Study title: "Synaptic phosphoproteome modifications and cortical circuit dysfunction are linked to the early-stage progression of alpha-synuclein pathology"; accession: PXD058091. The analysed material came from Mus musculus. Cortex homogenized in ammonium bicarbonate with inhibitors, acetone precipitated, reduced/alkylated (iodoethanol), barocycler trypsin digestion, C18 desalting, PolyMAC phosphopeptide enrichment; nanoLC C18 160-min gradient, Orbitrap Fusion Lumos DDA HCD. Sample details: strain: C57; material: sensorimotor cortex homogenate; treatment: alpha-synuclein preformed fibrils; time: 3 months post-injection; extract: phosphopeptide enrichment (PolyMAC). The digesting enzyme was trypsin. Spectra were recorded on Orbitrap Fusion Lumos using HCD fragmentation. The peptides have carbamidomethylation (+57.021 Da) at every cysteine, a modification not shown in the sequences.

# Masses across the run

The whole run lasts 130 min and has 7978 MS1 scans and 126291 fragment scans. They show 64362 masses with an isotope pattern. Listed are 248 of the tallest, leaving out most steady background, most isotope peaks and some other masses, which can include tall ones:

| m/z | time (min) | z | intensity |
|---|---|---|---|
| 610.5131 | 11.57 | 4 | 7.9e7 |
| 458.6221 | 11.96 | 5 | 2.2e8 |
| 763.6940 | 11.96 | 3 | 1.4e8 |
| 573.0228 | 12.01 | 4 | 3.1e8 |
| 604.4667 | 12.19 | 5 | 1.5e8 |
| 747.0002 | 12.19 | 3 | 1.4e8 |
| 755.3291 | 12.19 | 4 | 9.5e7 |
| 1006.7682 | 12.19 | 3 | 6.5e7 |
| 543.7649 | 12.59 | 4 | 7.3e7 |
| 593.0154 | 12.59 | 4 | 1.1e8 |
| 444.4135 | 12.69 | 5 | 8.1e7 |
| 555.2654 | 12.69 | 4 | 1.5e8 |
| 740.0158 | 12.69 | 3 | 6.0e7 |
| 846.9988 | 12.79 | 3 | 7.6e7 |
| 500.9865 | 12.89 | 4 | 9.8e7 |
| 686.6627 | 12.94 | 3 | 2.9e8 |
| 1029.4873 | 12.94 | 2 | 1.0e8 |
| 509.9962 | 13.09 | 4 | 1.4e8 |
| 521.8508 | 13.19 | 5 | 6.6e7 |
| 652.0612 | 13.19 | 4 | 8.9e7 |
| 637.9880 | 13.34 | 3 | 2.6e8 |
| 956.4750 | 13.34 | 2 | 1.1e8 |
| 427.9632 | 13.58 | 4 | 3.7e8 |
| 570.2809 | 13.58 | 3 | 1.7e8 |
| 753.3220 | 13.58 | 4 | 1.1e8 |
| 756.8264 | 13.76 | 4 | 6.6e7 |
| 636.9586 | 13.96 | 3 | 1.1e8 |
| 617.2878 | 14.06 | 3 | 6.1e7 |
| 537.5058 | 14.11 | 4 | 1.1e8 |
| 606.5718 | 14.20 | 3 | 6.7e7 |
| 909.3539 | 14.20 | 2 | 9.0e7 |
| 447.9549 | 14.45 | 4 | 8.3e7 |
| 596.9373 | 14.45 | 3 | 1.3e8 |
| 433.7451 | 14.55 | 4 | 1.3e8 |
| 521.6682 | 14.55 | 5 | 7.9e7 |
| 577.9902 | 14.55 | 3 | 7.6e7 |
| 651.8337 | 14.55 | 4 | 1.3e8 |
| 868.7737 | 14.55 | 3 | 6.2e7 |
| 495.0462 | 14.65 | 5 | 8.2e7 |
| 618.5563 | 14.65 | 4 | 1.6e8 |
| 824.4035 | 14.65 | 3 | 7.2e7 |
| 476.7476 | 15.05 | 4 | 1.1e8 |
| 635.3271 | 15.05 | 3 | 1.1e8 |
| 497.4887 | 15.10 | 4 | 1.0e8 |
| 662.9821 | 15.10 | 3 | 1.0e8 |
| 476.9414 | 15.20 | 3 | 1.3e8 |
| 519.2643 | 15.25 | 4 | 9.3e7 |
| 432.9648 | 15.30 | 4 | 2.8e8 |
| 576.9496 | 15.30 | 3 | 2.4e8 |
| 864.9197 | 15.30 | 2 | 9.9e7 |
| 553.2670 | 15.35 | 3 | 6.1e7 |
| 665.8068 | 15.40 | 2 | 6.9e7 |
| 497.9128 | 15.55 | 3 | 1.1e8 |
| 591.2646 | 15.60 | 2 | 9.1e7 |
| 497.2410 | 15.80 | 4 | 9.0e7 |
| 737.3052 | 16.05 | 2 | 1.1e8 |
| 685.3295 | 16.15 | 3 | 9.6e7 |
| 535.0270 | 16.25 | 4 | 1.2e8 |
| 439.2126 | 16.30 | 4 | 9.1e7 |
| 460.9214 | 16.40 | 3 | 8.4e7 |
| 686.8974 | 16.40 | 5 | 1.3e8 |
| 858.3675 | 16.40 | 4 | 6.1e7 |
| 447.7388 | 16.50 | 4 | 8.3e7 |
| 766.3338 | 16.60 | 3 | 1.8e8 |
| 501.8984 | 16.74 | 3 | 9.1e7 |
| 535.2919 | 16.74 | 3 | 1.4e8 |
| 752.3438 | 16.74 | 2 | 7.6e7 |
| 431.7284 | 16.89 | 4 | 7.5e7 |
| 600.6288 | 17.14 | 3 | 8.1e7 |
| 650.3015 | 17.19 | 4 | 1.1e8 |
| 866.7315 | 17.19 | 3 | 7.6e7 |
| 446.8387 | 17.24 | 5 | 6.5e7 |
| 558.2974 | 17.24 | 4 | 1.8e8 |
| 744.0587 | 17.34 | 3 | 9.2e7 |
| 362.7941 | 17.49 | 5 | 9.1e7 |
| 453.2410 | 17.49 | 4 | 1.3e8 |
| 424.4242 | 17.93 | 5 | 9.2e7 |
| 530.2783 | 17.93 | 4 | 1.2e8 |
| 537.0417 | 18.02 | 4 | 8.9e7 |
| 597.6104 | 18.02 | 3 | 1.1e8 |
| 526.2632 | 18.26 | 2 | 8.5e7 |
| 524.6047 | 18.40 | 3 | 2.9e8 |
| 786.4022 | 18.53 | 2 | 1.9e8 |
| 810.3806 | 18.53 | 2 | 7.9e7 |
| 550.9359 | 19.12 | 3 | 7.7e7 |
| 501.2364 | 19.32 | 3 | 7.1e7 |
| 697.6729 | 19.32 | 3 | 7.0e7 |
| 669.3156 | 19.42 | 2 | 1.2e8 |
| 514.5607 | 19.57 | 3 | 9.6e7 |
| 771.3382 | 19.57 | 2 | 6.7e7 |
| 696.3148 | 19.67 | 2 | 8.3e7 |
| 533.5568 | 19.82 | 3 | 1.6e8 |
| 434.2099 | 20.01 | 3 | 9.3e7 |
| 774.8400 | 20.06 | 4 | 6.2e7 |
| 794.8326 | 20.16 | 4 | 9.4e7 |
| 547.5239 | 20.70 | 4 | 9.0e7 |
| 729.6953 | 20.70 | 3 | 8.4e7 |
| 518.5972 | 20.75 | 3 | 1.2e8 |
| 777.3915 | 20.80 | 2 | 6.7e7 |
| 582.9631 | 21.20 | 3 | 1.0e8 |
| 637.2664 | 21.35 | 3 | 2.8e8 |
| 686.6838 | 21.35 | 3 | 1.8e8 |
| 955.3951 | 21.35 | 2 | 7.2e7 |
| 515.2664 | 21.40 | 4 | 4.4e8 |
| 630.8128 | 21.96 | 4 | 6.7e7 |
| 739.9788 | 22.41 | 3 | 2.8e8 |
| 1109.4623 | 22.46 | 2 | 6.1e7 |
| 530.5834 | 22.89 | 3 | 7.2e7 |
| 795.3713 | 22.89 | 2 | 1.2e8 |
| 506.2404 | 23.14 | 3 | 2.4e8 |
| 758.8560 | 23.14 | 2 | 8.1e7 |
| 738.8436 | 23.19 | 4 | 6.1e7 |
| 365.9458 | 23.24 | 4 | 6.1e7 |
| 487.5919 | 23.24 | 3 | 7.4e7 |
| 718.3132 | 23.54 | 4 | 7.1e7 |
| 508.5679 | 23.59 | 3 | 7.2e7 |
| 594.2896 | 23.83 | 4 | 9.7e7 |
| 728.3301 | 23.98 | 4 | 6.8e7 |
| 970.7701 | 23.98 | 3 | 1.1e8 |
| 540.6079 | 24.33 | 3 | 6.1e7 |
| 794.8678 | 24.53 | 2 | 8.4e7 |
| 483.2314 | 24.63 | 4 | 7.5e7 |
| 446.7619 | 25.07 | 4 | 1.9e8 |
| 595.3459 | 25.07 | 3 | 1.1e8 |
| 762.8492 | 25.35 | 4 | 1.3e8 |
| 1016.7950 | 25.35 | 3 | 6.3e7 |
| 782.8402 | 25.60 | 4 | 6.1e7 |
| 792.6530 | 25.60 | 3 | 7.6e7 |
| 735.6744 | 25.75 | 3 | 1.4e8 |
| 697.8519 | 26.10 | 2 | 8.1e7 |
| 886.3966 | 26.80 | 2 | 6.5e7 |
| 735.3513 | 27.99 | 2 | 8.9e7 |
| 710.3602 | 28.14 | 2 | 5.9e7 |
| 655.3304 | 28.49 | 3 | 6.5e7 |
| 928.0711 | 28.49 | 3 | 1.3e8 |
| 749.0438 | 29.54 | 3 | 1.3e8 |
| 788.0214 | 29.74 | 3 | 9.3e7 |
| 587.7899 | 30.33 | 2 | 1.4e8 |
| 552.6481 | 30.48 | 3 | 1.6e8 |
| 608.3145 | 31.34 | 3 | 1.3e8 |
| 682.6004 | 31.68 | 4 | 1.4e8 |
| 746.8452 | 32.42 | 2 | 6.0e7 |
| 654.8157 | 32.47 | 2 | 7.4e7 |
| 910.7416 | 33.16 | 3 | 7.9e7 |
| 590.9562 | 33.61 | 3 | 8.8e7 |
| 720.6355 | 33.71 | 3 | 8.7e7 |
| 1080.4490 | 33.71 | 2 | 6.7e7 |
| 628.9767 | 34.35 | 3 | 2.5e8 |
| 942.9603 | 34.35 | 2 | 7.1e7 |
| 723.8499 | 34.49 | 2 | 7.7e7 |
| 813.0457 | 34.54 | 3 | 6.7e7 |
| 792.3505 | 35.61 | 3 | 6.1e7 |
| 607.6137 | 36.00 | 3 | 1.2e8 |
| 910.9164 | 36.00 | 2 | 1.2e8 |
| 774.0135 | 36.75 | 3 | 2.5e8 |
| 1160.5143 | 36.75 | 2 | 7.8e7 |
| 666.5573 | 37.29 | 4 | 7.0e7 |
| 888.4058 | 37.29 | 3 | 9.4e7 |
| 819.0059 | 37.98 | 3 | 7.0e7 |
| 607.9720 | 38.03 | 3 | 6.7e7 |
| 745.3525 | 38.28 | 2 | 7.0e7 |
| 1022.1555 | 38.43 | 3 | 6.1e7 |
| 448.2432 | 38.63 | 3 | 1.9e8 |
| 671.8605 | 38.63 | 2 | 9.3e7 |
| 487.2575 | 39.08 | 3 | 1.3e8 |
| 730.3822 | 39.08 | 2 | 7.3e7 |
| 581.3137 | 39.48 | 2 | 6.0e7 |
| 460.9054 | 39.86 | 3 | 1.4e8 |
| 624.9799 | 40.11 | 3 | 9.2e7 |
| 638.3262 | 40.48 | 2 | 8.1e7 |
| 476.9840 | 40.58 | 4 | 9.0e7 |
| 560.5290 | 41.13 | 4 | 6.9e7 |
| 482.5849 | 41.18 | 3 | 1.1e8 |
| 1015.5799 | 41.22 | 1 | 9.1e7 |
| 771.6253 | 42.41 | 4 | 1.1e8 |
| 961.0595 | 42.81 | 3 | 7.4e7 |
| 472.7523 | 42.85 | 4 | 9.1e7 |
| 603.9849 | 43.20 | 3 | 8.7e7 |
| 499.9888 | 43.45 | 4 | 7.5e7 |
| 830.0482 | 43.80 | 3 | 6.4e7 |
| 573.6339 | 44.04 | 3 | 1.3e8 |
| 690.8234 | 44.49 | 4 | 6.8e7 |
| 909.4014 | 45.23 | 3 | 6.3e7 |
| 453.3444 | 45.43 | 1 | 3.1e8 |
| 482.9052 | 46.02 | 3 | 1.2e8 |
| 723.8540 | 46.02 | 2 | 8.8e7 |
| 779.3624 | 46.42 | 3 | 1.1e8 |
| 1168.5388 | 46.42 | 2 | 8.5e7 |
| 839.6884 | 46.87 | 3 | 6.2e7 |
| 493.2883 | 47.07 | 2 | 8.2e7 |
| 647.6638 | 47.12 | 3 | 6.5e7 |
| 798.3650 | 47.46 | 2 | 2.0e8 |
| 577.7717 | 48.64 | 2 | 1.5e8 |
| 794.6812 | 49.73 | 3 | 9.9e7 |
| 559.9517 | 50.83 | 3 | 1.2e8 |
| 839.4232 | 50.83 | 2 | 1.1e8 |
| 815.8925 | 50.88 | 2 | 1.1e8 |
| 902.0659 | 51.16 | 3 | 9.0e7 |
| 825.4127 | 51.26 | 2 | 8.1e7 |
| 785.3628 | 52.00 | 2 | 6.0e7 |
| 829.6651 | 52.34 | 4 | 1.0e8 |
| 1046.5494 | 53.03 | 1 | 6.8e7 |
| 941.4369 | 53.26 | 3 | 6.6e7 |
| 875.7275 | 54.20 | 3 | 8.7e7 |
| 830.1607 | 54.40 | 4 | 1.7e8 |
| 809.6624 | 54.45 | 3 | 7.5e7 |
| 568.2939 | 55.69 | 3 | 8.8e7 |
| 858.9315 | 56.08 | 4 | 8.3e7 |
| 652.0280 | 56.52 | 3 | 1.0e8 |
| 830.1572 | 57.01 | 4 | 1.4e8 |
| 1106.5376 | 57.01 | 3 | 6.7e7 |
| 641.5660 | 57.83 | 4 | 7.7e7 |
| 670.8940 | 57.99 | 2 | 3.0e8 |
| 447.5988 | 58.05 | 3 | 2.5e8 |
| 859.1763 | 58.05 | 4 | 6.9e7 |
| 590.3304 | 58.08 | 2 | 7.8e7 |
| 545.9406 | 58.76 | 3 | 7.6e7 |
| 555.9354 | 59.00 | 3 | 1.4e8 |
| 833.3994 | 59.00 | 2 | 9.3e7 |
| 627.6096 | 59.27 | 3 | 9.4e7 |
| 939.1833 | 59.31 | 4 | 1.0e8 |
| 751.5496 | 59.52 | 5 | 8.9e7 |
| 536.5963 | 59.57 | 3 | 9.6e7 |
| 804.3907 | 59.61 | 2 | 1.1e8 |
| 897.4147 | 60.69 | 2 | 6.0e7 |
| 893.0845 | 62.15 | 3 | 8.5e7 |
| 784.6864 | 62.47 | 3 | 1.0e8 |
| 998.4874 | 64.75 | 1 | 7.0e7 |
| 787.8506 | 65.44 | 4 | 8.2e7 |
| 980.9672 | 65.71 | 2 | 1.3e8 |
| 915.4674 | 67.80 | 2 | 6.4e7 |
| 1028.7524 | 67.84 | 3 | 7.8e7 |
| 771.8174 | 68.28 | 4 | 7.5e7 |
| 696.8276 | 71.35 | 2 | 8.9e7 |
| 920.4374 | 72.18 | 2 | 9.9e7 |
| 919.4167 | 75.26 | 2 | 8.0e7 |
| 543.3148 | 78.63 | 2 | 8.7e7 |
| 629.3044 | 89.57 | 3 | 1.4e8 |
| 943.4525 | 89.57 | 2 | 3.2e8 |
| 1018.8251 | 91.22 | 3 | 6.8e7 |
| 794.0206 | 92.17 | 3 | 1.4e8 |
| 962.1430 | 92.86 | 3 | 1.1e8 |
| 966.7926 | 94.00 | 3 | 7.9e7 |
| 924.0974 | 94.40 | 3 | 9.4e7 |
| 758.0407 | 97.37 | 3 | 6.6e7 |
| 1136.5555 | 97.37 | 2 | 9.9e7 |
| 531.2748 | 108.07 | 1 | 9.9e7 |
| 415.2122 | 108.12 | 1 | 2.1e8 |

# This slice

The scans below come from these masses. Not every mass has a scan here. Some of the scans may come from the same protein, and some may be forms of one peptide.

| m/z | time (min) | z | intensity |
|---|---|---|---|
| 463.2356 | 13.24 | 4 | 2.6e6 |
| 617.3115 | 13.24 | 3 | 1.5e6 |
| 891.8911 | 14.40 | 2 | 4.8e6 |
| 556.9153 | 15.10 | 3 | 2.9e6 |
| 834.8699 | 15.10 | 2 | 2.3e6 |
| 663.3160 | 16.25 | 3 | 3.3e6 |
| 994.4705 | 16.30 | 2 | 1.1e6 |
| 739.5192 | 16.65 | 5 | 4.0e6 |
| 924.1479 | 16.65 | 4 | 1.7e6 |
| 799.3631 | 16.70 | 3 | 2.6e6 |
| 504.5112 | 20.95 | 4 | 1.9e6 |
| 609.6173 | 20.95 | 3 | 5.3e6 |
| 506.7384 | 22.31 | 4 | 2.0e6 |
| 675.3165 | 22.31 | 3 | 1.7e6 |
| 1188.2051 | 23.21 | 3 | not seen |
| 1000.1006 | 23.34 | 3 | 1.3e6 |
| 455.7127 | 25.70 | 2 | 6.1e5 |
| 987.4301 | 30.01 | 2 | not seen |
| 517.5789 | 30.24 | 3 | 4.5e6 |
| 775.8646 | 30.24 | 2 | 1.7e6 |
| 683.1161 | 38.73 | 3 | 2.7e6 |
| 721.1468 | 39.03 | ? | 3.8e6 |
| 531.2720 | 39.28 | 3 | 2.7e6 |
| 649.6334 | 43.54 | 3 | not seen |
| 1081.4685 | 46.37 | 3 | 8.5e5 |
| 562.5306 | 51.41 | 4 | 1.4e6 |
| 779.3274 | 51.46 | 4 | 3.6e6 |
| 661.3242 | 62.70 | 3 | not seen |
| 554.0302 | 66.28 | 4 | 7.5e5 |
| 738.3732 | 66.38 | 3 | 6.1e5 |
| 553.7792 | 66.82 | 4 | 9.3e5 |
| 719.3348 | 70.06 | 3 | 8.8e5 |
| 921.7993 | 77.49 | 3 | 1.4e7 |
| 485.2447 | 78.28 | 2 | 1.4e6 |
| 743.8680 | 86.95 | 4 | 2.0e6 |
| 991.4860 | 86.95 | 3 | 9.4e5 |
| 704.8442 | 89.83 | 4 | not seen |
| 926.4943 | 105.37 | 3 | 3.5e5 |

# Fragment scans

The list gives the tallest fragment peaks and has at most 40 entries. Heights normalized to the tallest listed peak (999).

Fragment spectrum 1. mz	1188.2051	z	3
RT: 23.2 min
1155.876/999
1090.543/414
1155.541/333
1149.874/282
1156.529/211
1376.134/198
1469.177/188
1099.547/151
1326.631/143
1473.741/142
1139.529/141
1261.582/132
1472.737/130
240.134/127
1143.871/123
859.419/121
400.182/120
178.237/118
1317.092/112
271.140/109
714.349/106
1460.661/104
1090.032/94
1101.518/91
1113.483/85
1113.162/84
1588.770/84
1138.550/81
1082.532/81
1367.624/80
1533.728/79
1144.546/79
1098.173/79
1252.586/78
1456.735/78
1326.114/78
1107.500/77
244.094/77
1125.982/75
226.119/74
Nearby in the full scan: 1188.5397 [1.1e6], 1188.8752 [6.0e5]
Sequence: VGNEKWTEGGGHS(+79.97)REGVDDQESLRPSNQQASK
Match probability: 0.35
Alternatives: VGNEKWT(+79.97)EGGGHSREGVDDQESLRPSNQQASK, probability 0.20; VGNEKWTEGGGHSREGVDDQES(+79.97)LRPSNQQASK, probability 0.05
From: Secretogranin-1 (Chgb, P16014), if the peptide is right
Fragment ions under the best match: internal EGG = 244.094, b3 = 271.140, b4 = 400.182, b6 = 714.349, y8 = 859.419, parent-H3PO4+++ = 1155.541, parent-H3PO4+++ 13C = 1155.876, b12 = 1252.586, y26-H3PO4++ = 1376.134, y27-H3PO4++ = 1469.177, y13 = 1472.737, y13 13C = 1473.741

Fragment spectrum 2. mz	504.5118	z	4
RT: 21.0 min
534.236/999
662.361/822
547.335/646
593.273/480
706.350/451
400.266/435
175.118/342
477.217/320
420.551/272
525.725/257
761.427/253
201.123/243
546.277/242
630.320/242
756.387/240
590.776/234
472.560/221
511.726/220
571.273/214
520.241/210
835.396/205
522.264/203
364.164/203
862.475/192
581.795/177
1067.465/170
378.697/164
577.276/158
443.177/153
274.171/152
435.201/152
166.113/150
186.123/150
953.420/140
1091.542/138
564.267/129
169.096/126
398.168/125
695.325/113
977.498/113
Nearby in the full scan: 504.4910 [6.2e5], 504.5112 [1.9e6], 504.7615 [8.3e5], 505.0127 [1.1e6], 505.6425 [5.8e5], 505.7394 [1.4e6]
Sequence: GKKPTEDPANDTVDFPKR
Match probability: 0.99
From: Catenin delta-1 (Ctnnd1, P30999)
Fragment ions: b2-NH3 = 169.096, y1 = 175.118, b2 = 186.123, internal TV = 201.123, y4++ = 274.171, b7++ = 378.697, internal DPAN = 398.168, y3 = 400.266, y11+++ = 420.551, internal PTED = 443.177, y9++ = 546.277, y4 = 547.335, b11++ = 577.276, y10++ = 581.795, y11++ = 630.320, y5 = 662.361, b7 = 756.387, y6 = 761.427, y7 = 862.475, y8 = 977.498, y9 = 1091.542

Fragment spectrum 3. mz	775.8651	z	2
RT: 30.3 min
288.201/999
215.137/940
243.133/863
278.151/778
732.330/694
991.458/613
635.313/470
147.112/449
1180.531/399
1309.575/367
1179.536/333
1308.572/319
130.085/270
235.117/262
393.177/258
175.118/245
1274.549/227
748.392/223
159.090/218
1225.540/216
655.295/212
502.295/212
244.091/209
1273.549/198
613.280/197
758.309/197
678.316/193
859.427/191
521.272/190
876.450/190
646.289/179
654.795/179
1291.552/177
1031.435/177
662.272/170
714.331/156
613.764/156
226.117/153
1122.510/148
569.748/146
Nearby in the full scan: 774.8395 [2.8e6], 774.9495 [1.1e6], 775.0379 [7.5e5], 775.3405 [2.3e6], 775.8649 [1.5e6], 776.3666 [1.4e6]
Sequence: IEEGMDQINKDMK
Match probability: 0.99
From: Synaptosomal-associated protein 25 (Snap25, P60879)
Fragment ions: y1-NH3 = 130.085, y1 = 147.112, a2 = 215.137, b2 = 243.133, internal DQ = 244.091, y2 = 278.151, y3 = 393.177, y4 = 521.272, y5 = 635.313, y11-NH3++ = 646.289, y11++ = 654.795, y11++ 13C = 655.295, y6 = 748.392, y7-NH3 = 859.427, y7 = 876.450, y9 = 1122.510, y10 = 1179.536, y10 13C = 1180.531, b11 = 1273.549, b11 13C = 1274.549, y11-NH3 = 1291.552, y11 = 1308.572, y11 13C = 1309.575

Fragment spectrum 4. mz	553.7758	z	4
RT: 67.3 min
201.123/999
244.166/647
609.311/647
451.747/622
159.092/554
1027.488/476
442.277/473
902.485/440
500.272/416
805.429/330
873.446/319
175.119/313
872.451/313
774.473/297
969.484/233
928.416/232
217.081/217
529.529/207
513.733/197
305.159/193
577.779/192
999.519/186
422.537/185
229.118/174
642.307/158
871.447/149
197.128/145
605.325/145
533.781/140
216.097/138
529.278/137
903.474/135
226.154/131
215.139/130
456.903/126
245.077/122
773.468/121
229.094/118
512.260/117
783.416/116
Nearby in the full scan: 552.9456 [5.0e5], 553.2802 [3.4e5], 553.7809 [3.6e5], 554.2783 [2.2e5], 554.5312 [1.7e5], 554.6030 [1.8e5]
Sequence: DEPFRDPAVWPPPVPAEHR
Match probability: 0.90
From: Katanin p60 ATPase-containing subunit A-like 1 (Katnal1, Q8K0T4)
Fragment ions: immonium W = 159.092, y1 = 175.119, internal PV = 197.128, a2 = 217.081, b2 = 245.077, y5++ = 305.159, y8++ = 451.747, y9++ = 500.272, y4 = 512.260, y5 = 609.311, y7 = 805.429, y8 = 902.485, b8 = 928.416, b9 = 1027.488

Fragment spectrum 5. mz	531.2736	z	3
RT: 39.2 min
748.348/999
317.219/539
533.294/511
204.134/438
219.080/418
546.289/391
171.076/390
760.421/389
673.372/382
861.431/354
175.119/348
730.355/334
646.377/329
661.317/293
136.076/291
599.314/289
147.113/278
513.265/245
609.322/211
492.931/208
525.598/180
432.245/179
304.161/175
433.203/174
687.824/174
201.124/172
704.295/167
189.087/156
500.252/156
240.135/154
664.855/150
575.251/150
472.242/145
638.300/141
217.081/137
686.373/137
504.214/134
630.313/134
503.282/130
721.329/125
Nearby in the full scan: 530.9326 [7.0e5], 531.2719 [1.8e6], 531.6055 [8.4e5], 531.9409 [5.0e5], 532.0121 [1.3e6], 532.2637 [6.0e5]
Sequence: DMKEAEKNLTDLGK
Match probability: 0.99
From: Synaptosomal-associated protein 25 (Snap25, P60879)
Fragment ions: y1 = 147.113, internal TD-CO = 189.087, y2 = 204.134, internal TD = 217.081, a2 = 219.080, y3 = 317.219, y4 = 432.245, y13+++ = 492.931, b4 = 504.214, parent-NH3+++ = 525.598, y5 = 533.294, b5 = 575.251, y11++ = 609.322, b11++ = 638.300, y6 = 646.377, y12-NH3++ = 664.855, y12++ = 673.372, b6 = 704.295, y7 = 760.421

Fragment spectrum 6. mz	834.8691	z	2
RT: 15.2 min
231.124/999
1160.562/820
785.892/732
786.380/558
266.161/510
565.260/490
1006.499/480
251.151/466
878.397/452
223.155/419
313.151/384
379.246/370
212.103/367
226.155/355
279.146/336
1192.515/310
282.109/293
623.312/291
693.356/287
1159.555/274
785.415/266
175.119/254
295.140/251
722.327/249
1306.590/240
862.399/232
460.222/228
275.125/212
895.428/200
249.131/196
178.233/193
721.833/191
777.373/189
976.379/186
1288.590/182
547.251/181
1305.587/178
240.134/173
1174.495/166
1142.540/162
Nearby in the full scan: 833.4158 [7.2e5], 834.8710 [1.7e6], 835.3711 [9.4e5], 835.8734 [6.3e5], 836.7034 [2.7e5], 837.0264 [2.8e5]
Sequence: KHIEDS(+79.97)GEKPNTFS
Match probability: 0.90
From: Secretogranin-1 (Chgb, P16014)
Fragment ions: b2-NH3 = 249.131, b2 = 266.161, internal PNT-H2O = 295.140, internal PNT = 313.151, b3 = 379.246, internal PNTF = 460.222, y5-H2O = 547.251, y5 = 565.260, b5 = 623.312, y6 = 693.356, y13-H3PO4++ = 721.833, y8-NH3 = 862.399, b8-H3PO4 = 878.397, b8 = 976.379, b9-H3PO4 = 1006.499, y11-H3PO4 = 1192.515, y12-H3PO4 = 1305.587, y12-H3PO4 13C = 1306.590

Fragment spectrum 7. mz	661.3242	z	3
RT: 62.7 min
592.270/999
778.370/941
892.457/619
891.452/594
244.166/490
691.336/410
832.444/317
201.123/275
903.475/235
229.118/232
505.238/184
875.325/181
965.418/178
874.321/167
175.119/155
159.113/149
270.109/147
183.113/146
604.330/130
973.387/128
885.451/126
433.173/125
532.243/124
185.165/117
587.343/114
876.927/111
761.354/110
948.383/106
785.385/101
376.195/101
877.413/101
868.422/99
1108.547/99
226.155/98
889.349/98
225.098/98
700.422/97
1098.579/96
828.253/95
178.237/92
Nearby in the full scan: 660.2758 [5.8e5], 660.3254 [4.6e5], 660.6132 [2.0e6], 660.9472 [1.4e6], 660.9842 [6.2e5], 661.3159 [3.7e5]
Sequence: NPSIHWDDIADLEEAKK selected as M+1
Match probability: 0.75
Alternatives: N(+0.98)PSIHWDDIADLEEAKK, probability 0.10
From: Katanin p60 ATPase-containing subunit A-like 1 (Katnal1, Q8K0T4)
Fragment ions under the best match: b5-NH3 = 532.243, y5 = 604.330, y13++ = 785.385, y7 = 832.444, y15-NH3++ = 876.927, y15++ = 885.451, y8 = 903.475, b8-NH3 = 948.383, b8 = 965.418

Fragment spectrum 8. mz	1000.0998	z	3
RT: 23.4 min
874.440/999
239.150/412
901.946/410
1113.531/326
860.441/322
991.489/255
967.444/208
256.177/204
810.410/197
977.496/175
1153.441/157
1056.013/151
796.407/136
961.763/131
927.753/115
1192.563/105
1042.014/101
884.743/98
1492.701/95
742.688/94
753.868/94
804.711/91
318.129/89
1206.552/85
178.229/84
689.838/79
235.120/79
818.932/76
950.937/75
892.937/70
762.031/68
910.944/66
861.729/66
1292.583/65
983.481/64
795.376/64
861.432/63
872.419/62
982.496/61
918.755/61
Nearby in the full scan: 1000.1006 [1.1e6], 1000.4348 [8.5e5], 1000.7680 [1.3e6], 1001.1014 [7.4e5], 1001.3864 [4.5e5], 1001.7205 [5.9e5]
Sequence: VRPPQEEQEREQLQPHEN(+0.98)GEGNS(+79.97)ET
Match probability: 0.90
From: Integrin alpha-V (Itgav, P43406)
Fragment ions: internal PH = 235.120, b2-NH3 = 239.150, b2 = 256.177, y3-H3PO4 = 318.129, b11++ = 689.838, b12++ = 753.868, b13++ = 810.410, b14++ = 874.440, parent-H3PO4+++ = 967.444, b16-H2O++ = 982.496, b16++ = 991.489, b17++ = 1056.013, b18++ = 1113.531, y11-H3PO4 = 1153.441, b20++ = 1206.552

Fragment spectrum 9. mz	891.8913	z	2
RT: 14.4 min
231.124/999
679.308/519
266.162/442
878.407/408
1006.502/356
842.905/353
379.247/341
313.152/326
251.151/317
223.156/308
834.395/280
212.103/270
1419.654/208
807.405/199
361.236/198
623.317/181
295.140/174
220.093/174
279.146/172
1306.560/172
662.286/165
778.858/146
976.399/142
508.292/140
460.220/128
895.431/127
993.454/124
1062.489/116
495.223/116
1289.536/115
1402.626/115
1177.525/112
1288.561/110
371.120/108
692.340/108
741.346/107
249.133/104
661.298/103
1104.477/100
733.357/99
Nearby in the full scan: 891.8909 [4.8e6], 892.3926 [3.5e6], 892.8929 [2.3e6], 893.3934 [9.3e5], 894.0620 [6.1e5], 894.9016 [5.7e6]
Sequence: HIEDS(+79.97)GEKPNTFSNK
Match probability: 0.50
From: Secretogranin-1 (Chgb, P16014), if the peptide is right
Fragment ions: a2 = 223.156, b2 = 251.151, internal PNT-H2O = 295.140, internal PNT = 313.152, internal PNTF = 460.220, b4 = 495.223, internal PNTFSN = 661.298, y6-H2O = 692.340, y7 = 807.405, parent-H3PO4++ = 842.905, b8-H3PO4 = 878.407, y11 = 1288.561

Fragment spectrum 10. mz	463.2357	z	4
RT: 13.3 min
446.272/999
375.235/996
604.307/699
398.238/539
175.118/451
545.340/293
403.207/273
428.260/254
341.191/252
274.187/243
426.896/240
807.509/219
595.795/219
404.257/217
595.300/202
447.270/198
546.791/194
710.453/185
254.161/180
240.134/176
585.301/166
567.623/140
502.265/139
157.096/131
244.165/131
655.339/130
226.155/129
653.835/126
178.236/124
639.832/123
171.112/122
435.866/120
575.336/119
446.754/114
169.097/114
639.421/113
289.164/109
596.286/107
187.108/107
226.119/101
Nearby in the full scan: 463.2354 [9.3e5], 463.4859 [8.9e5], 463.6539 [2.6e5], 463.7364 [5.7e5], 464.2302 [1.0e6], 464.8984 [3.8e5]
Sequence: RPSPKES(+79.97)KEADVATVR
Match probability: 0.75
Alternatives: RPS(+79.97)PKESKEADVATVR, probability 0.25
From: Secretogranin-1 (Chgb, P16014)
Fragment ions under the best match: internal VA = 171.112, y1 = 175.118, internal PK = 226.155, b2 = 254.161, y2 = 274.187, b3 = 341.191, y3 = 375.235, y4-H2O = 428.260, b11+++ = 435.866, y4 = 446.272, b8-H3PO4++ = 446.754, y5 = 545.340, b10-H3PO4++ = 546.791, b11-H3PO4++ = 604.307, b12-H3PO4++ = 653.835

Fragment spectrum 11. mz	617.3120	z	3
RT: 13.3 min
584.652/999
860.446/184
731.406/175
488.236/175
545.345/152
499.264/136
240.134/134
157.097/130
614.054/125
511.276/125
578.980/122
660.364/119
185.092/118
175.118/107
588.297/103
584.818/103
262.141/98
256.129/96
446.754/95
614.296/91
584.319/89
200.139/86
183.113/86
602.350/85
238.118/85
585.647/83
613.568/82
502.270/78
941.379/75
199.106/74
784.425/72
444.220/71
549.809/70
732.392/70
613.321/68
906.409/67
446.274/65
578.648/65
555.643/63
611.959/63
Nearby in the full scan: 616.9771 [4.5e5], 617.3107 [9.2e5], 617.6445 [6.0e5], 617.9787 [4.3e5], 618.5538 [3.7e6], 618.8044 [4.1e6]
Sequence: RPS(+79.97)PKESKEADVATVR
Match probability: 0.65
Alternatives: RPSPKES(+79.97)KEADVATVR, probability 0.25
From: Secretogranin-1 (Chgb, P16014)
Fragment ions under the best match: y1 = 175.118, y4 = 446.274, b8-H3PO4++ = 446.754, b9-H3PO4++ = 511.276, y5 = 545.345, parent-H3PO4+++ = 584.652, y6 = 660.364, y7 = 731.406, y8 = 860.446

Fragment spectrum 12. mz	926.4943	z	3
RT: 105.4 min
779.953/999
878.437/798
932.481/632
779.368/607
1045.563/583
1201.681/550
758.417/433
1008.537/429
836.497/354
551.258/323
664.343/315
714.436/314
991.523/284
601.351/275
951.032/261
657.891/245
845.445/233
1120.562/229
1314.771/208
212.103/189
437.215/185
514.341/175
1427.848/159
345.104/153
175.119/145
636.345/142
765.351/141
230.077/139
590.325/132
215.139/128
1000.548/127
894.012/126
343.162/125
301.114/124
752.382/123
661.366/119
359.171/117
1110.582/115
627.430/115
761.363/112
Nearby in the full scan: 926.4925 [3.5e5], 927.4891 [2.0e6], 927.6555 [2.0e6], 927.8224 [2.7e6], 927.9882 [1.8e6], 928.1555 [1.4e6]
Sequence: MLAKDELVSILQRCIEVLDSSTEK
Match probability: 0.60
From: Origin recognition complex subunit 3 (Orc3, Q9JK30), if the peptide is right
Fragment ions: y5 = 551.258, y7-H2O = 761.363, y7 = 779.368, y8 = 878.437, b17-NH3++ = 991.523, y18++ = 1045.563, y10 = 1120.562

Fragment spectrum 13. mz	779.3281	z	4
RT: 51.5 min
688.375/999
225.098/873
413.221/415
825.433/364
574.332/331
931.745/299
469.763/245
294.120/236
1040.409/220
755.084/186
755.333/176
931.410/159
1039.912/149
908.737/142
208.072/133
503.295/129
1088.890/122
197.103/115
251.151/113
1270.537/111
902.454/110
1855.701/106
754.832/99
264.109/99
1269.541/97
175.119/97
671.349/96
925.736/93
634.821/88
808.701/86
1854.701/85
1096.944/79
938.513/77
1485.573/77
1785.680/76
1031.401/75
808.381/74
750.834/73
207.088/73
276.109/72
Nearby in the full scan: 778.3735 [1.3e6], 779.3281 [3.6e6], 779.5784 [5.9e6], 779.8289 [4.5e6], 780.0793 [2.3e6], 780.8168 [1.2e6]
Sequence: SHS(+79.97)ANDSEEFFREDDSGADLHNATNLR
Match probability: 0.75
Alternatives: SHSANDS(+79.97)EEFFREDDSGADLHNATNLR, probability 0.10
From: Uncharacterized protein KIAA0930 homolog (Q3UE31)
Fragment ions under the best match: y1 = 175.119, a2 = 197.103, b2-H2O = 207.088, b2 = 225.098, internal LH = 251.151, b3-H3PO4 = 294.120, y7++ = 413.221, y8++ = 469.763, y4 = 503.295, y5 = 574.332, y12++ = 634.821, y6-NH3 = 671.349, y6 = 688.375, parent-H3PO4++++ = 754.832, parent-H3PO4++++ 13C = 755.084, parent-H3PO4++++ 13C2 = 755.333, y7 = 825.433, y8 = 938.513, b19-H3PO4++ = 1039.912, b19-H3PO4++ 13C = 1040.409, b19++ = 1088.890

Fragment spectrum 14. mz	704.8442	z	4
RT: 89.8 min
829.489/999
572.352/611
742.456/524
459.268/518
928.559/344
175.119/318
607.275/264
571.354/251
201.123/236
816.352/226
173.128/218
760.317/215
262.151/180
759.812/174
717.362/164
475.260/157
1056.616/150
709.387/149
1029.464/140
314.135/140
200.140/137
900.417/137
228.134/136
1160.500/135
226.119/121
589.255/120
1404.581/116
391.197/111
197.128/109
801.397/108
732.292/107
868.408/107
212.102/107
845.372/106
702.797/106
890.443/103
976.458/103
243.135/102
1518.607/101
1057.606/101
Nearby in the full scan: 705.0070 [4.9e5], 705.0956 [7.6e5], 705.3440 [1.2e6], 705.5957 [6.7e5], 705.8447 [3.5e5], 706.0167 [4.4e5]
Sequence: VTNDARENEMDENLEQVSGIIGNLR
Match probability: 0.99
From: Synaptosomal-associated protein 25 (Snap25, P60879)
Fragment ions: a2 = 173.128, y1 = 175.119, internal NL-CO = 200.140, b2 = 201.123, internal NL = 228.134, internal LE = 243.135, y4 = 459.268, y5 = 572.352, y7 = 742.456, b13++ = 759.812, b13++ 13C = 760.317, b14++ = 816.352, y8 = 829.489, b8 = 900.417, y9 = 928.559, b9 = 1029.464, y10 = 1056.616, b10 = 1160.500, b12 = 1404.581, b13 = 1518.607

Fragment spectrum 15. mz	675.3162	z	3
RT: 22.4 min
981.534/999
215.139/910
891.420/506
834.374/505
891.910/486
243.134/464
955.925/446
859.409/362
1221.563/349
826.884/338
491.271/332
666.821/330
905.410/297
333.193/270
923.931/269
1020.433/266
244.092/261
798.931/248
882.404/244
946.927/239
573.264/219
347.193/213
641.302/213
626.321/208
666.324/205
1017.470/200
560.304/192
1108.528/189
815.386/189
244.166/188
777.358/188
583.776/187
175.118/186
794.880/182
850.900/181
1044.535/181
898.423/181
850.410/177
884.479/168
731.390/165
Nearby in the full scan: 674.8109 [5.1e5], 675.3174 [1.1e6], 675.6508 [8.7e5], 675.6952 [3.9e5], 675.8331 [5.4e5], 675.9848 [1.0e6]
Sequence: IEEGMDQINKDM(+15.99)KEAEK
Match probability: 0.80
Alternatives: IEEGM(+15.99)DQINKDMKEAEK, probability 0.10
From: Synaptosomal-associated protein 25 (Snap25, P60879)
Fragment ions under the best match: a2 = 215.139, b2 = 243.134, y3 = 347.193, y11-NH3++ = 666.821, y14-CH4SO++ = 794.880, y14++ = 826.884, y15-H2O++ = 882.404, y16-CH4SO++ = 923.931, y16-H2O++ = 946.927, y16++ = 955.925, y9-CH4SO = 1044.535, y9 = 1108.528
Likely interfering peptide: DSQDAGGFGPEDR [z=2] - y1 = 175.118, y5 = 573.264, y8 = 834.374, y9 = 905.410, y10 = 1020.433

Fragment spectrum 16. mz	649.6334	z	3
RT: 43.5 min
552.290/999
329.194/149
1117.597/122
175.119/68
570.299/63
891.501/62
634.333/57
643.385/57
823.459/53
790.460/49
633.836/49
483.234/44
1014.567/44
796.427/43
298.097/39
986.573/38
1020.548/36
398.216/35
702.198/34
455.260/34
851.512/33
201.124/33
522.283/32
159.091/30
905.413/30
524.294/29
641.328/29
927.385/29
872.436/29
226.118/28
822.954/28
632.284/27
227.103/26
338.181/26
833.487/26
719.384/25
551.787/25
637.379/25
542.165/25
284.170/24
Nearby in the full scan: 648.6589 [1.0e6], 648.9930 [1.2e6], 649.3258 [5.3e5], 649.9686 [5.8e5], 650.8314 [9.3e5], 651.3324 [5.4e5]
Sequence: HCDECKPETFGLQLGR
Match probability: 0.99
From: Laminin subunit alpha-2 (Lama2, Q60675)
Fragment ions: y1 = 175.119, b2 = 298.097, b4 = 542.165, y6 = 643.385, b5 = 702.198, y7 = 790.460, y8 = 891.501, y15++ = 905.413, y9 = 1020.548, y10 = 1117.597

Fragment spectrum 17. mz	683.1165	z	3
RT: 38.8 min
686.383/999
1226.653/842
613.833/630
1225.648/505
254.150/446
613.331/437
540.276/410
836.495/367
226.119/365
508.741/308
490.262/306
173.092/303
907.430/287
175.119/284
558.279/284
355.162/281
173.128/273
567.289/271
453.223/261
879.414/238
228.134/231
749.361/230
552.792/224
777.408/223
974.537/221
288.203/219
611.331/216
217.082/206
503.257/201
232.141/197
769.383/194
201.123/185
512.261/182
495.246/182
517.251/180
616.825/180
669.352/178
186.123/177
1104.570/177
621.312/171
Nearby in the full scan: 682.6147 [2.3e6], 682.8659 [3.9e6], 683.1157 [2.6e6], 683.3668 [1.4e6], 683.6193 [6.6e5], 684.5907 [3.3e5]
Sequence: no peptide assigned

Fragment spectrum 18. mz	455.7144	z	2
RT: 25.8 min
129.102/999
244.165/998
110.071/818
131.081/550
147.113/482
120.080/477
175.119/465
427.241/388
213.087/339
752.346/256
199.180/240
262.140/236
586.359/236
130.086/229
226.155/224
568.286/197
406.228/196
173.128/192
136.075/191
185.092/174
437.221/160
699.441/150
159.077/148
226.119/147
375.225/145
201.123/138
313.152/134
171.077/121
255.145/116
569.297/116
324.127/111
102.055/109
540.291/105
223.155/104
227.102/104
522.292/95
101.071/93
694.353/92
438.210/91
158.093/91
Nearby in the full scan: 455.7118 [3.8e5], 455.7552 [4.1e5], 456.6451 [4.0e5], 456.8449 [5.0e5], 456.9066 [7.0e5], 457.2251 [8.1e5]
Sequence: SADDFIDK
Match probability: 0.85
From: Nck-associated protein 1 (Nckap1, P28660)
Fragment ions: immonium F = 120.080, y1-H2O = 129.102, y1-NH3 = 130.086, a2 = 131.081, y1 = 147.113, b2 = 159.077, y2 = 262.140, y3 = 375.225, y4 = 522.292, y6 = 752.346

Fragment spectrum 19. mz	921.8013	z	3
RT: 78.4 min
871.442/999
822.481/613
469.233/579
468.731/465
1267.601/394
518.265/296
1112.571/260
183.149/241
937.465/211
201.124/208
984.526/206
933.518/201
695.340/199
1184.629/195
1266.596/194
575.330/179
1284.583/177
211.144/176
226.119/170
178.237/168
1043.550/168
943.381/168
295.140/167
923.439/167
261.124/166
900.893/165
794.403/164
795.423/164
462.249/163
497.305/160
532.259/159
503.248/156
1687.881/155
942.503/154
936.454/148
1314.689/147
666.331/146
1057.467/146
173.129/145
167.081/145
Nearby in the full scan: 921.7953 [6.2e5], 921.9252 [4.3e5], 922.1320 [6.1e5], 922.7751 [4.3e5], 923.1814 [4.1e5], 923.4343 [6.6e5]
Sequence: no peptide assigned

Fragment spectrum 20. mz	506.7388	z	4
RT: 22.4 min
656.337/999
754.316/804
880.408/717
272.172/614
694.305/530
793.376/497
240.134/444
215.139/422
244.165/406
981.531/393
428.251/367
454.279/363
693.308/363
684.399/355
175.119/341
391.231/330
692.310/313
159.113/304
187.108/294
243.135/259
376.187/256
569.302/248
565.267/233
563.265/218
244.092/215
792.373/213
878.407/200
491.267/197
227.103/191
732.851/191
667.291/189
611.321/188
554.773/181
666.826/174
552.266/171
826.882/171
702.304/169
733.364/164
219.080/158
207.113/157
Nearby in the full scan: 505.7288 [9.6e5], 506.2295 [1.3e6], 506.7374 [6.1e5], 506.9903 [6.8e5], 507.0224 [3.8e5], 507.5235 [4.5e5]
Sequence: IEEGMDQINKDM(+15.99)KEAEK
Match probability: 0.90
From: Synaptosomal-associated protein 25 (Snap25, P60879)
Fragment ions: a2 = 215.139, b2 = 243.135, y6++ = 376.187, y9++ = 554.773, y10++ = 611.321, y11-NH3++ = 666.826, b12-NH3++ = 702.304, y12++ = 732.851, y6-H2O = 733.364, y14++ = 826.882

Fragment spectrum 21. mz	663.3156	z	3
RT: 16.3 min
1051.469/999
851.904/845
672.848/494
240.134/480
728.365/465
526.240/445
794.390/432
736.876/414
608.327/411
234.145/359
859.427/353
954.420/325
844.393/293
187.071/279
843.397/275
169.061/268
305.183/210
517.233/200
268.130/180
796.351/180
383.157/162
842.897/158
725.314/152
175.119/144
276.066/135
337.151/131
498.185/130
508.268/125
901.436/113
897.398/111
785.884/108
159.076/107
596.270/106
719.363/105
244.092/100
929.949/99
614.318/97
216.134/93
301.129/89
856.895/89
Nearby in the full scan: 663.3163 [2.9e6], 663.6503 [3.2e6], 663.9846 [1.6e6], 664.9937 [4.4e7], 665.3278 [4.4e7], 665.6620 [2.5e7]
Sequence: EGVDDQESLRPSNQQASK
Match probability: 0.99
From: Secretogranin-1 (Chgb, P16014)
Fragment ions: a2 = 159.076, b2-H2O = 169.061, b2 = 187.071, y2-H2O = 216.134, y2 = 234.145, internal DQ = 244.092, b3-H2O = 268.130, y3 = 305.183, b4-H2O = 383.157, b5-H2O = 498.185, y9++ = 508.268, y11++ = 608.327, y12++ = 672.848, y13-NH3++ = 728.365, y13++ = 736.876, y14-NH3++ = 785.884, y14++ = 794.390, y15-H2O++ = 842.897, y15-NH3++ = 843.397, y15++ = 851.904, y8 = 859.427, y16++ = 901.436, y17++ = 929.949
Likely interfering peptide: DCPGTAEEYER [z=2] - y1 = 175.119, b2 = 276.066, y4 = 596.270, y5 = 725.314, y6 = 796.351, y7 = 897.398, y8 = 954.420, y9 = 1051.469

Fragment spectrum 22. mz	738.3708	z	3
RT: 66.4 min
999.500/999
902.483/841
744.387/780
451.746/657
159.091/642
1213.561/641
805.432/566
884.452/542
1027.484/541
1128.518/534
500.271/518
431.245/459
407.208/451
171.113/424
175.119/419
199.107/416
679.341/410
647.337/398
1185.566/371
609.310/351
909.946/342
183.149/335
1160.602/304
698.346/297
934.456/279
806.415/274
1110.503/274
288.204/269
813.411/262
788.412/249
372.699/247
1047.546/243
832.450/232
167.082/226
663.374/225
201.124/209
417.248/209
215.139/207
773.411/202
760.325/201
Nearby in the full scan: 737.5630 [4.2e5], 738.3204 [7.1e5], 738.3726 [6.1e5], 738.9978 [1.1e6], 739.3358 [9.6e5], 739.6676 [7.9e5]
Sequence: DEPFRDPAVWPPPVPAEHR selected as M+1
Match probability: 0.90
From: Katanin p60 ATPase-containing subunit A-like 1 (Katnal1, Q8K0T4)
Fragment ions: immonium W = 159.091, y1 = 175.119, y8++ = 451.746, y9++ = 500.271, y5 = 609.310, b6 = 760.325, y7 = 805.432, y8 = 902.483, b9 = 1027.484, a10 = 1185.566, b10 = 1213.561

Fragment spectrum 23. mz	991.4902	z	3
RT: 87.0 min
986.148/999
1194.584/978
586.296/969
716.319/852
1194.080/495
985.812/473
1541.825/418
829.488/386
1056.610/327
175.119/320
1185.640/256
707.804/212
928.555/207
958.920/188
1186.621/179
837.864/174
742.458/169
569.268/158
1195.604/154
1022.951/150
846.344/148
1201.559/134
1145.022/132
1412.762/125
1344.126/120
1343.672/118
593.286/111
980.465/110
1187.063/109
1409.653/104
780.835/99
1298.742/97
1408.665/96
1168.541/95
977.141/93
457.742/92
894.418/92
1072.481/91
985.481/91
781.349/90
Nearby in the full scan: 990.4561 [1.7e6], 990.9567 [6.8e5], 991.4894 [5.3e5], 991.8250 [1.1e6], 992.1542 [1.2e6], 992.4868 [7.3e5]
Relative to scan 14, this peptide measures about 156.10 Da heavier. Recurring here: scan 14's y1, y7, y8, y9 and y10. Moved by the same mass, divided by the ion's charge: that scan's b13++ to 837.864 (b14++ here), b14++ to 894.418 (b15++ here).
Sequence: RVTNDARENEMDENLEQVSGIIGNLR
Match probability: 0.90
From: Synaptosomal-associated protein 25 (Snap25, P60879)
Fragment ions: y1 = 175.119, b5-NH3 = 569.268, b5 = 586.296, b10++ = 593.286, b12-NH3++ = 707.804, b12++ = 716.319, y7 = 742.458, b13++ = 780.835, y8 = 829.488, b14++ = 837.864, b15++ = 894.418, y9 = 928.555, b16++ = 958.920, parent-H2O+++ = 985.481, parent-NH3+++ = 985.812, parent-NH3+++ 13C = 986.148, b17++ = 1022.951, y10 = 1056.610, b18++ = 1072.481, b10-NH3 = 1168.541, y11 = 1185.640, y21++ = 1194.080, y21++ 13C = 1194.584, y12 = 1298.742, y25++ = 1408.665, y13 = 1412.762, y14 = 1541.825

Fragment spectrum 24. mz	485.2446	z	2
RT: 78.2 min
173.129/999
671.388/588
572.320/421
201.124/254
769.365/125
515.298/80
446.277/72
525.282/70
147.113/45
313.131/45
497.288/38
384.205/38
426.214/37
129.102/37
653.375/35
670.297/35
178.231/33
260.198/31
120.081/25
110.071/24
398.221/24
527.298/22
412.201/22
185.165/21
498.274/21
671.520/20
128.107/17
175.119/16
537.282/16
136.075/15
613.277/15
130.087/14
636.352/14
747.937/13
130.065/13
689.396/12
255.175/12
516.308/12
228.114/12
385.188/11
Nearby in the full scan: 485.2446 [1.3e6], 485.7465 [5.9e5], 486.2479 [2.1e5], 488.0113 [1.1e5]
Sequence: SLVGS(+79.97)WLK
Match probability: 0.99
From: Uncharacterized protein KIAA0930 homolog (Q3UE31)
Fragment ions: y1-H2O = 129.102, y1-NH3 = 130.087, y1 = 147.113, a2 = 173.129, b2 = 201.124, y2 = 260.198, y6++ = 385.188, y3 = 446.277, y4-H3PO4 = 515.298, y5-H3PO4 = 572.320, y4 = 613.277, y5 = 670.297, y6-H3PO4 = 671.388, y6 = 769.365

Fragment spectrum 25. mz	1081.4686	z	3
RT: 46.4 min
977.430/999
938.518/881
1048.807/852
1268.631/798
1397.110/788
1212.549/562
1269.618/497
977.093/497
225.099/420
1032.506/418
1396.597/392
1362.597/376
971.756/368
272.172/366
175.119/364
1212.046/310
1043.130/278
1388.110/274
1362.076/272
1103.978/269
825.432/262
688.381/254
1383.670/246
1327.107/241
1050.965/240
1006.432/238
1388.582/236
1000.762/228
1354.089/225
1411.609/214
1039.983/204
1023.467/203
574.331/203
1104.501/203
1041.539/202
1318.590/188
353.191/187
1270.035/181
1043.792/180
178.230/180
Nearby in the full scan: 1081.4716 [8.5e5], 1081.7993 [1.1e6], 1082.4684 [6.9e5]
Sequence: KSHS(+79.97)ANDSEEFFREDDSGADLHNATNLR
Match probability: 0.65
Alternatives: KS(+79.97)HSANDSEEFFREDDSGADLHNATNLR, probability 0.15
From: Uncharacterized protein KIAA0930 homolog (Q3UE31)
Fragment ions under the best match: y1 = 175.119, b3 = 353.191, y5 = 574.331, y6 = 688.381, y7 = 825.432, y8 = 938.518, parent-H3PO4+++ = 1048.807, y21++ = 1212.046, y21++ 13C = 1212.549, y12 = 1268.631, y13 = 1383.670, y25-H3PO4++ = 1396.597, y25-H3PO4++ 13C = 1397.110

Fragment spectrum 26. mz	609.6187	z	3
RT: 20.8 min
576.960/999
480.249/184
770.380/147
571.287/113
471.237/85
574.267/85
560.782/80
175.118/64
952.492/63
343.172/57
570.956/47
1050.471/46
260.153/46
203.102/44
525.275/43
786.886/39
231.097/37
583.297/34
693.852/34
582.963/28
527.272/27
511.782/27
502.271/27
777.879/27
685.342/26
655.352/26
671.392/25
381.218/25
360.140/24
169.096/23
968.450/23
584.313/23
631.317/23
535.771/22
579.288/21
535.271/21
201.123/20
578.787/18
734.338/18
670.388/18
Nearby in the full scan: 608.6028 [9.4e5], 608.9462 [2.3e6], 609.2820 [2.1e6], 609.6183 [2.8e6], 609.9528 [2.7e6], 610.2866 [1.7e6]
Sequence: RADQLADES(+79.97)LESTRR
Match probability: 0.99
From: Synaptosomal-associated protein 25 (Snap25, P60879)
Fragment ions: y1 = 175.118, y4++ = 260.153, b3 = 343.172, y6++ = 381.218, b4 = 471.237, y8-H3PO4++ = 480.249, y4-NH3 = 502.271, parent-H3PO4+++ = 576.960, b5 = 584.313, y5-NH3 = 631.317, b6 = 655.352, y12-H3PO4++ = 693.852, y12-NH3++ = 734.338, b7 = 770.380, b14-H3PO4++ = 777.879, y14-H3PO4++ = 786.886, b9-H3PO4 = 968.450

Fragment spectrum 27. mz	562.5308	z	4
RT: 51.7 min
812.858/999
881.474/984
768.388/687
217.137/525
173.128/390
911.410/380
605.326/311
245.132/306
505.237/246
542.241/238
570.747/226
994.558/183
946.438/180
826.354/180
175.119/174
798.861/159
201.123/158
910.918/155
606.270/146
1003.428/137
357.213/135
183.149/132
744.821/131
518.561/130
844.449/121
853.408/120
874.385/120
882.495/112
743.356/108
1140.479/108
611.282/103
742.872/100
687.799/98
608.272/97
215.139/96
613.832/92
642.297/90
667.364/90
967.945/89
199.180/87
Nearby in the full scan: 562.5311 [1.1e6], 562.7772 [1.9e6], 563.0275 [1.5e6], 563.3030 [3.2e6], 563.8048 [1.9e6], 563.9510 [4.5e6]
Sequence: KAIIGLYNYAHEMTHGASDR
Match probability: 0.99
From: Nck-associated protein 1 (Nckap1, P28660)
Fragment ions: y1 = 175.119, y5 = 505.237, y10++ = 570.747, y11++ = 606.270, b11-H2O++ = 613.832, y6 = 642.297, y12++ = 687.799, y13++ = 744.821, y14++ = 826.354, y8 = 874.385, y16++ = 911.410, y17++ = 967.945, y9 = 1003.428, y10 = 1140.479
Likely interfering peptide: MLLYTEVTR [z=2] - b2 = 245.132, y5 = 605.326, y6 = 768.388, y7 = 881.474, y8 = 994.558

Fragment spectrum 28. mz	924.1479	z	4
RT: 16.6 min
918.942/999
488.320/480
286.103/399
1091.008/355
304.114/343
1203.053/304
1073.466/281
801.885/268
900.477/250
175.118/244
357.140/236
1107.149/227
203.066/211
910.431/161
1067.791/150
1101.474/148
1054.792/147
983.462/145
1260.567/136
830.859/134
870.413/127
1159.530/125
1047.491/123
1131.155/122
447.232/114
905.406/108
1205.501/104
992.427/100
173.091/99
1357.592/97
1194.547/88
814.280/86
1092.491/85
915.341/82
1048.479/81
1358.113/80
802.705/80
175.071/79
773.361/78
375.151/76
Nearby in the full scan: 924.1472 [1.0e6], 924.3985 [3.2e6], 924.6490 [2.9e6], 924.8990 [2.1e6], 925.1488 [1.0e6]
Sequence: SDTATGGECTGHDSHSQEPHGCSNQRPAEDLTVR
Match probability: 0.99
From: UBX domain-containing protein 4 (Ubxn4, Q8VCH8)
Fragment ions: internal TA = 173.091, a2 = 175.071, y1 = 175.118, b2 = 203.066, b3-H2O = 286.103, b3 = 304.114, b4-H2O = 357.140, b4 = 375.151, y4 = 488.320, y14++ = 801.885, y15++ = 870.413, y8 = 900.477, y24+++ = 905.406, y16-NH3++ = 910.431, y16++ = 918.942, y17++ = 983.462, y26+++ = 992.427, y18++ = 1047.491, y29+++ = 1073.466, y19++ = 1091.008, y30+++ = 1107.149, y20++ = 1159.530, y21-NH3++ = 1194.547, y21++ = 1203.053, y22++ = 1260.567

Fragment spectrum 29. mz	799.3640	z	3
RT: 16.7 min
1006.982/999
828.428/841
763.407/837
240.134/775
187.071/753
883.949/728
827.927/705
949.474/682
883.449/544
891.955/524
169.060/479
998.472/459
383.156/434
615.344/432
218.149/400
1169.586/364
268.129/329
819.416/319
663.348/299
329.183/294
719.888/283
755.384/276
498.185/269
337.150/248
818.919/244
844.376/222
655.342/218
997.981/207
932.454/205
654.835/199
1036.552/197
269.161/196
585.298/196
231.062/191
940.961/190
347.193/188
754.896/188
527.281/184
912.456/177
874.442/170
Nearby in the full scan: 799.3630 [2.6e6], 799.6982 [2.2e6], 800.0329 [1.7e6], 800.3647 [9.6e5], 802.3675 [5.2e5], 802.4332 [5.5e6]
Relative to scan 21, the neutral mass is about 408.15 Da heavier. Shared peaks include that scan's b2. Moved by the same mass, divided by the ion's charge: that scan's y13++ to 940.961 (y16++ here), y14++ to 998.472 (y17++ here).
Sequence: EGVDDQESLRPSNQQAS(+79.97)KEAK
Match probability: 0.95
From: Secretogranin-1 (Chgb, P16014)
Fragment ions: b2-H2O = 169.060, b2 = 187.071, y2 = 218.149, internal DD = 231.062, b3-H2O = 268.129, y3-H2O = 329.183, y3 = 347.193, b4-H2O = 383.156, b5-H2O = 498.185, y11-H3PO4++ = 585.298, y6-H3PO4 = 615.344, y12-H3PO4++ = 663.348, y13-H3PO4++ = 719.888, y14-H3PO4++ = 763.407, y15-H3PO4++ = 827.927, y15-H3PO4++ 13C = 828.428, y16-H3PO4++ = 891.955, y16++ = 940.961, y17-H3PO4++ = 949.474, y17++ = 998.472, y18-H3PO4++ = 1006.982, y11-H3PO4 = 1169.586

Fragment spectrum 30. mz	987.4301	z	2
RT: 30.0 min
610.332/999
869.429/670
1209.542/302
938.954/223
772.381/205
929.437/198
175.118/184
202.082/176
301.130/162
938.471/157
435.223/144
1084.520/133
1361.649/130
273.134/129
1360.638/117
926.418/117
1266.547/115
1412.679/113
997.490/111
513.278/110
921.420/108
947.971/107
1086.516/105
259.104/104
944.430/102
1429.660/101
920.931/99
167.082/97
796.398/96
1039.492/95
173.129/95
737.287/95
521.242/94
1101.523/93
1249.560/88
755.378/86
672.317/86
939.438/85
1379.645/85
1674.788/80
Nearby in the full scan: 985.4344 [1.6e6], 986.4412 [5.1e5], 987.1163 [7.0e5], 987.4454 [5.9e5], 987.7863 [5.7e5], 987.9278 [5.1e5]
Sequence: NSGLGSPSHLCSS(+79.97)PPGPSR
Match probability: 0.80
From: RING finger protein unkempt homolog (Unk, Q8BL48), if the peptide is right
Fragment ions: y1 = 175.118, b2 = 202.082, b3 = 259.104, y5 = 513.278, y6 = 610.332, y9-H3PO4 = 926.418, y10-H3PO4 = 1039.492, b13-H3PO4 = 1266.547, y13-H3PO4 = 1360.638, y13-H3PO4 13C = 1361.649, y17-H3PO4 = 1674.788

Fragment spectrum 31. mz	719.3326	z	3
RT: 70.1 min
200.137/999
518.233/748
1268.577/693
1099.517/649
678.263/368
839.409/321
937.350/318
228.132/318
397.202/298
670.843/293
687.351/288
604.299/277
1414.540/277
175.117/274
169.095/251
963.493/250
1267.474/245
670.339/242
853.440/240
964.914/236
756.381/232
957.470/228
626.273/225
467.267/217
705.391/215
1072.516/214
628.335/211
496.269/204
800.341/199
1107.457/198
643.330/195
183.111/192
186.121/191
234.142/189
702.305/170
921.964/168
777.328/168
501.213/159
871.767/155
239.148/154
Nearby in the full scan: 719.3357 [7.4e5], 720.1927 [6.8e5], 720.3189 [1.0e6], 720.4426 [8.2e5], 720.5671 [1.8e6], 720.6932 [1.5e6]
Sequence: NLTDLGKFCGLCVCPCNK
Match probability: 0.90
From: Synaptosomal-associated protein 25 (Snap25, P60879)
Fragment ions: a2 = 200.137, b2 = 228.132, y4-NH3 = 501.213, y4 = 518.233, y5 = 678.263, y6 = 777.328, y13++ = 800.341, y7 = 937.350, y16++ = 964.914, y9 = 1107.457, y10 = 1267.474, y11 = 1414.540

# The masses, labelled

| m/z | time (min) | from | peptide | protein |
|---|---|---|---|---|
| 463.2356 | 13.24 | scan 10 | RPSPKES(+79.97)KEADVATVR (site uncertain) | Chgb |
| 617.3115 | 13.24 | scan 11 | RPS(+79.97)PKESKEADVATVR (site uncertain) | Chgb |
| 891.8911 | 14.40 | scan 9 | HIEDS(+79.97)GEKPNTFSNK (uncertain) | Chgb, if the peptide is right |
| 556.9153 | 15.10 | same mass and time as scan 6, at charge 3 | KHIEDS(+79.97)GEKPNTFS | Chgb |
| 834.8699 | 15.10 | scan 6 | KHIEDS(+79.97)GEKPNTFS | Chgb |
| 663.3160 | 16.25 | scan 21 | EGVDDQESLRPSNQQASK | Chgb |
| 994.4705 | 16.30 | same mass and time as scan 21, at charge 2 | EGVDDQESLRPSNQQASK | Chgb |
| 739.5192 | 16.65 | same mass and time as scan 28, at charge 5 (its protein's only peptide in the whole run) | SDTATGGECTGHDSHSQEPHGCSNQRPAEDLTVR | Ubxn4 (rests on one peptide) |
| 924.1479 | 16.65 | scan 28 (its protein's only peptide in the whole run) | SDTATGGECTGHDSHSQEPHGCSNQRPAEDLTVR | Ubxn4 (rests on one peptide) |
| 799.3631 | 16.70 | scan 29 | EGVDDQESLRPSNQQAS(+79.97)KEAK | Chgb |
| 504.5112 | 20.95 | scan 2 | GKKPTEDPANDTVDFPKR | Ctnnd1 |
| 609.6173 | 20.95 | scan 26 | RADQLADES(+79.97)LESTRR | Snap25 |
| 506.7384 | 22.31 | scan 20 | IEEGMDQINKDM(+15.99)KEAEK | Snap25 |
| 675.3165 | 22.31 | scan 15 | IEEGMDQINKDM(+15.99)KEAEK (site uncertain) | Snap25 |
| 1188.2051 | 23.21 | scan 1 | VGNEKWTEGGGHS(+79.97)REGVDDQESLRPSNQQASK (only a guess) | Chgb, if the peptide is right |
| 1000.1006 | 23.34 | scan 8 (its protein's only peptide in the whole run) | VRPPQEEQEREQLQPHEN(+0.98)GEGNS(+79.97)ET | Itgav (rests on one peptide) |
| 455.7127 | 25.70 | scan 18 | SADDFIDK | Nckap1 |
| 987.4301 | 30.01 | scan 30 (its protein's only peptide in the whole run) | NSGLGSPSHLCSS(+79.97)PPGPSR (uncertain) | Unk, if the peptide is right (rests on one peptide) |
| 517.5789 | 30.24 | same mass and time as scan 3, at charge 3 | IEEGMDQINKDMK | Snap25 |
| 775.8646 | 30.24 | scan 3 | IEEGMDQINKDMK | Snap25 |
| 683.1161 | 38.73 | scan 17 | unlabelled | - |
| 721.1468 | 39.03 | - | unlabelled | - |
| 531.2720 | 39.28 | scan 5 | DMKEAEKNLTDLGK | Snap25 |
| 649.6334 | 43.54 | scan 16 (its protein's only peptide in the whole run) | HCDECKPETFGLQLGR | Lama2 (rests on one peptide) |
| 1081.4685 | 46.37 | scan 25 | KSHS(+79.97)ANDSEEFFREDDSGADLHNATNLR (site uncertain) | Uncharacterized protein KIAA0930 homolog (Q3UE31) |
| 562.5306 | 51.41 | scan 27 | KAIIGLYNYAHEMTHGASDR | Nckap1 |
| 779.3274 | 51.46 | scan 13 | SHS(+79.97)ANDSEEFFREDDSGADLHNATNLR (site uncertain) | Uncharacterized protein KIAA0930 homolog (Q3UE31) |
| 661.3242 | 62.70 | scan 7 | NPSIHWDDIADLEEAKK selected as M+1 (uncertain) | Katnal1 |
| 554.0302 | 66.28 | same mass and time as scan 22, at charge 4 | DEPFRDPAVWPPPVPAEHR selected as M+1 | Katnal1 |
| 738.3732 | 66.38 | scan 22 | DEPFRDPAVWPPPVPAEHR selected as M+1 | Katnal1 |
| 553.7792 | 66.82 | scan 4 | DEPFRDPAVWPPPVPAEHR | Katnal1 |
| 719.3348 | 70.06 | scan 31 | NLTDLGKFCGLCVCPCNK | Snap25 |
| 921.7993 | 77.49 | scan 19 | unlabelled | - |
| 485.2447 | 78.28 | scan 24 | SLVGS(+79.97)WLK | Uncharacterized protein KIAA0930 homolog (Q3UE31) |
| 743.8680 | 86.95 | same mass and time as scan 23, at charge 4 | RVTNDARENEMDENLEQVSGIIGNLR | Snap25 |
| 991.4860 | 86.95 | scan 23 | RVTNDARENEMDENLEQVSGIIGNLR | Snap25 |
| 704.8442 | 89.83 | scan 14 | VTNDARENEMDENLEQVSGIIGNLR | Snap25 |
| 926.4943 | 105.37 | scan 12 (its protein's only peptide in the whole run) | MLAKDELVSILQRCIEVLDSSTEK (uncertain) | Orc3, if the peptide is right (rests on one peptide) |

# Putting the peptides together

- Scans 3, 5, 14, 15, 20, 23, 26 and 31: 7 peptides of Synaptosomal-associated protein 25 (Snap25, P60879). These scans cover residues 17-31, 60-94 and 136-161 of its 206 residues.
- Scans 4, 7 and 22: 2 peptides of Katanin p60 ATPase-containing subunit A-like 1 (Katnal1, Q8K0T4). These scans cover residues 90-108 and 200-216 of its 488 residues.
- Scans 6, 10, 11, 21 and 29: 4 peptides of Secretogranin-1 (Chgb, P16014). These scans cover residues 131-151, 185-198 and 312-327 of its 677 residues. Scans 1 and 9 may belong here too.
- Scans 13, 24 and 25: 3 peptides of Uncharacterized protein KIAA0930 homolog (Q3UE31). These scans cover residues 321-348 and 358-365 of its 404 residues.
- Scans 18 and 27: 2 peptides of Nck-associated protein 1 (Nckap1, P28660). These scans cover residues 154-173 and 396-403 of its 1128 residues.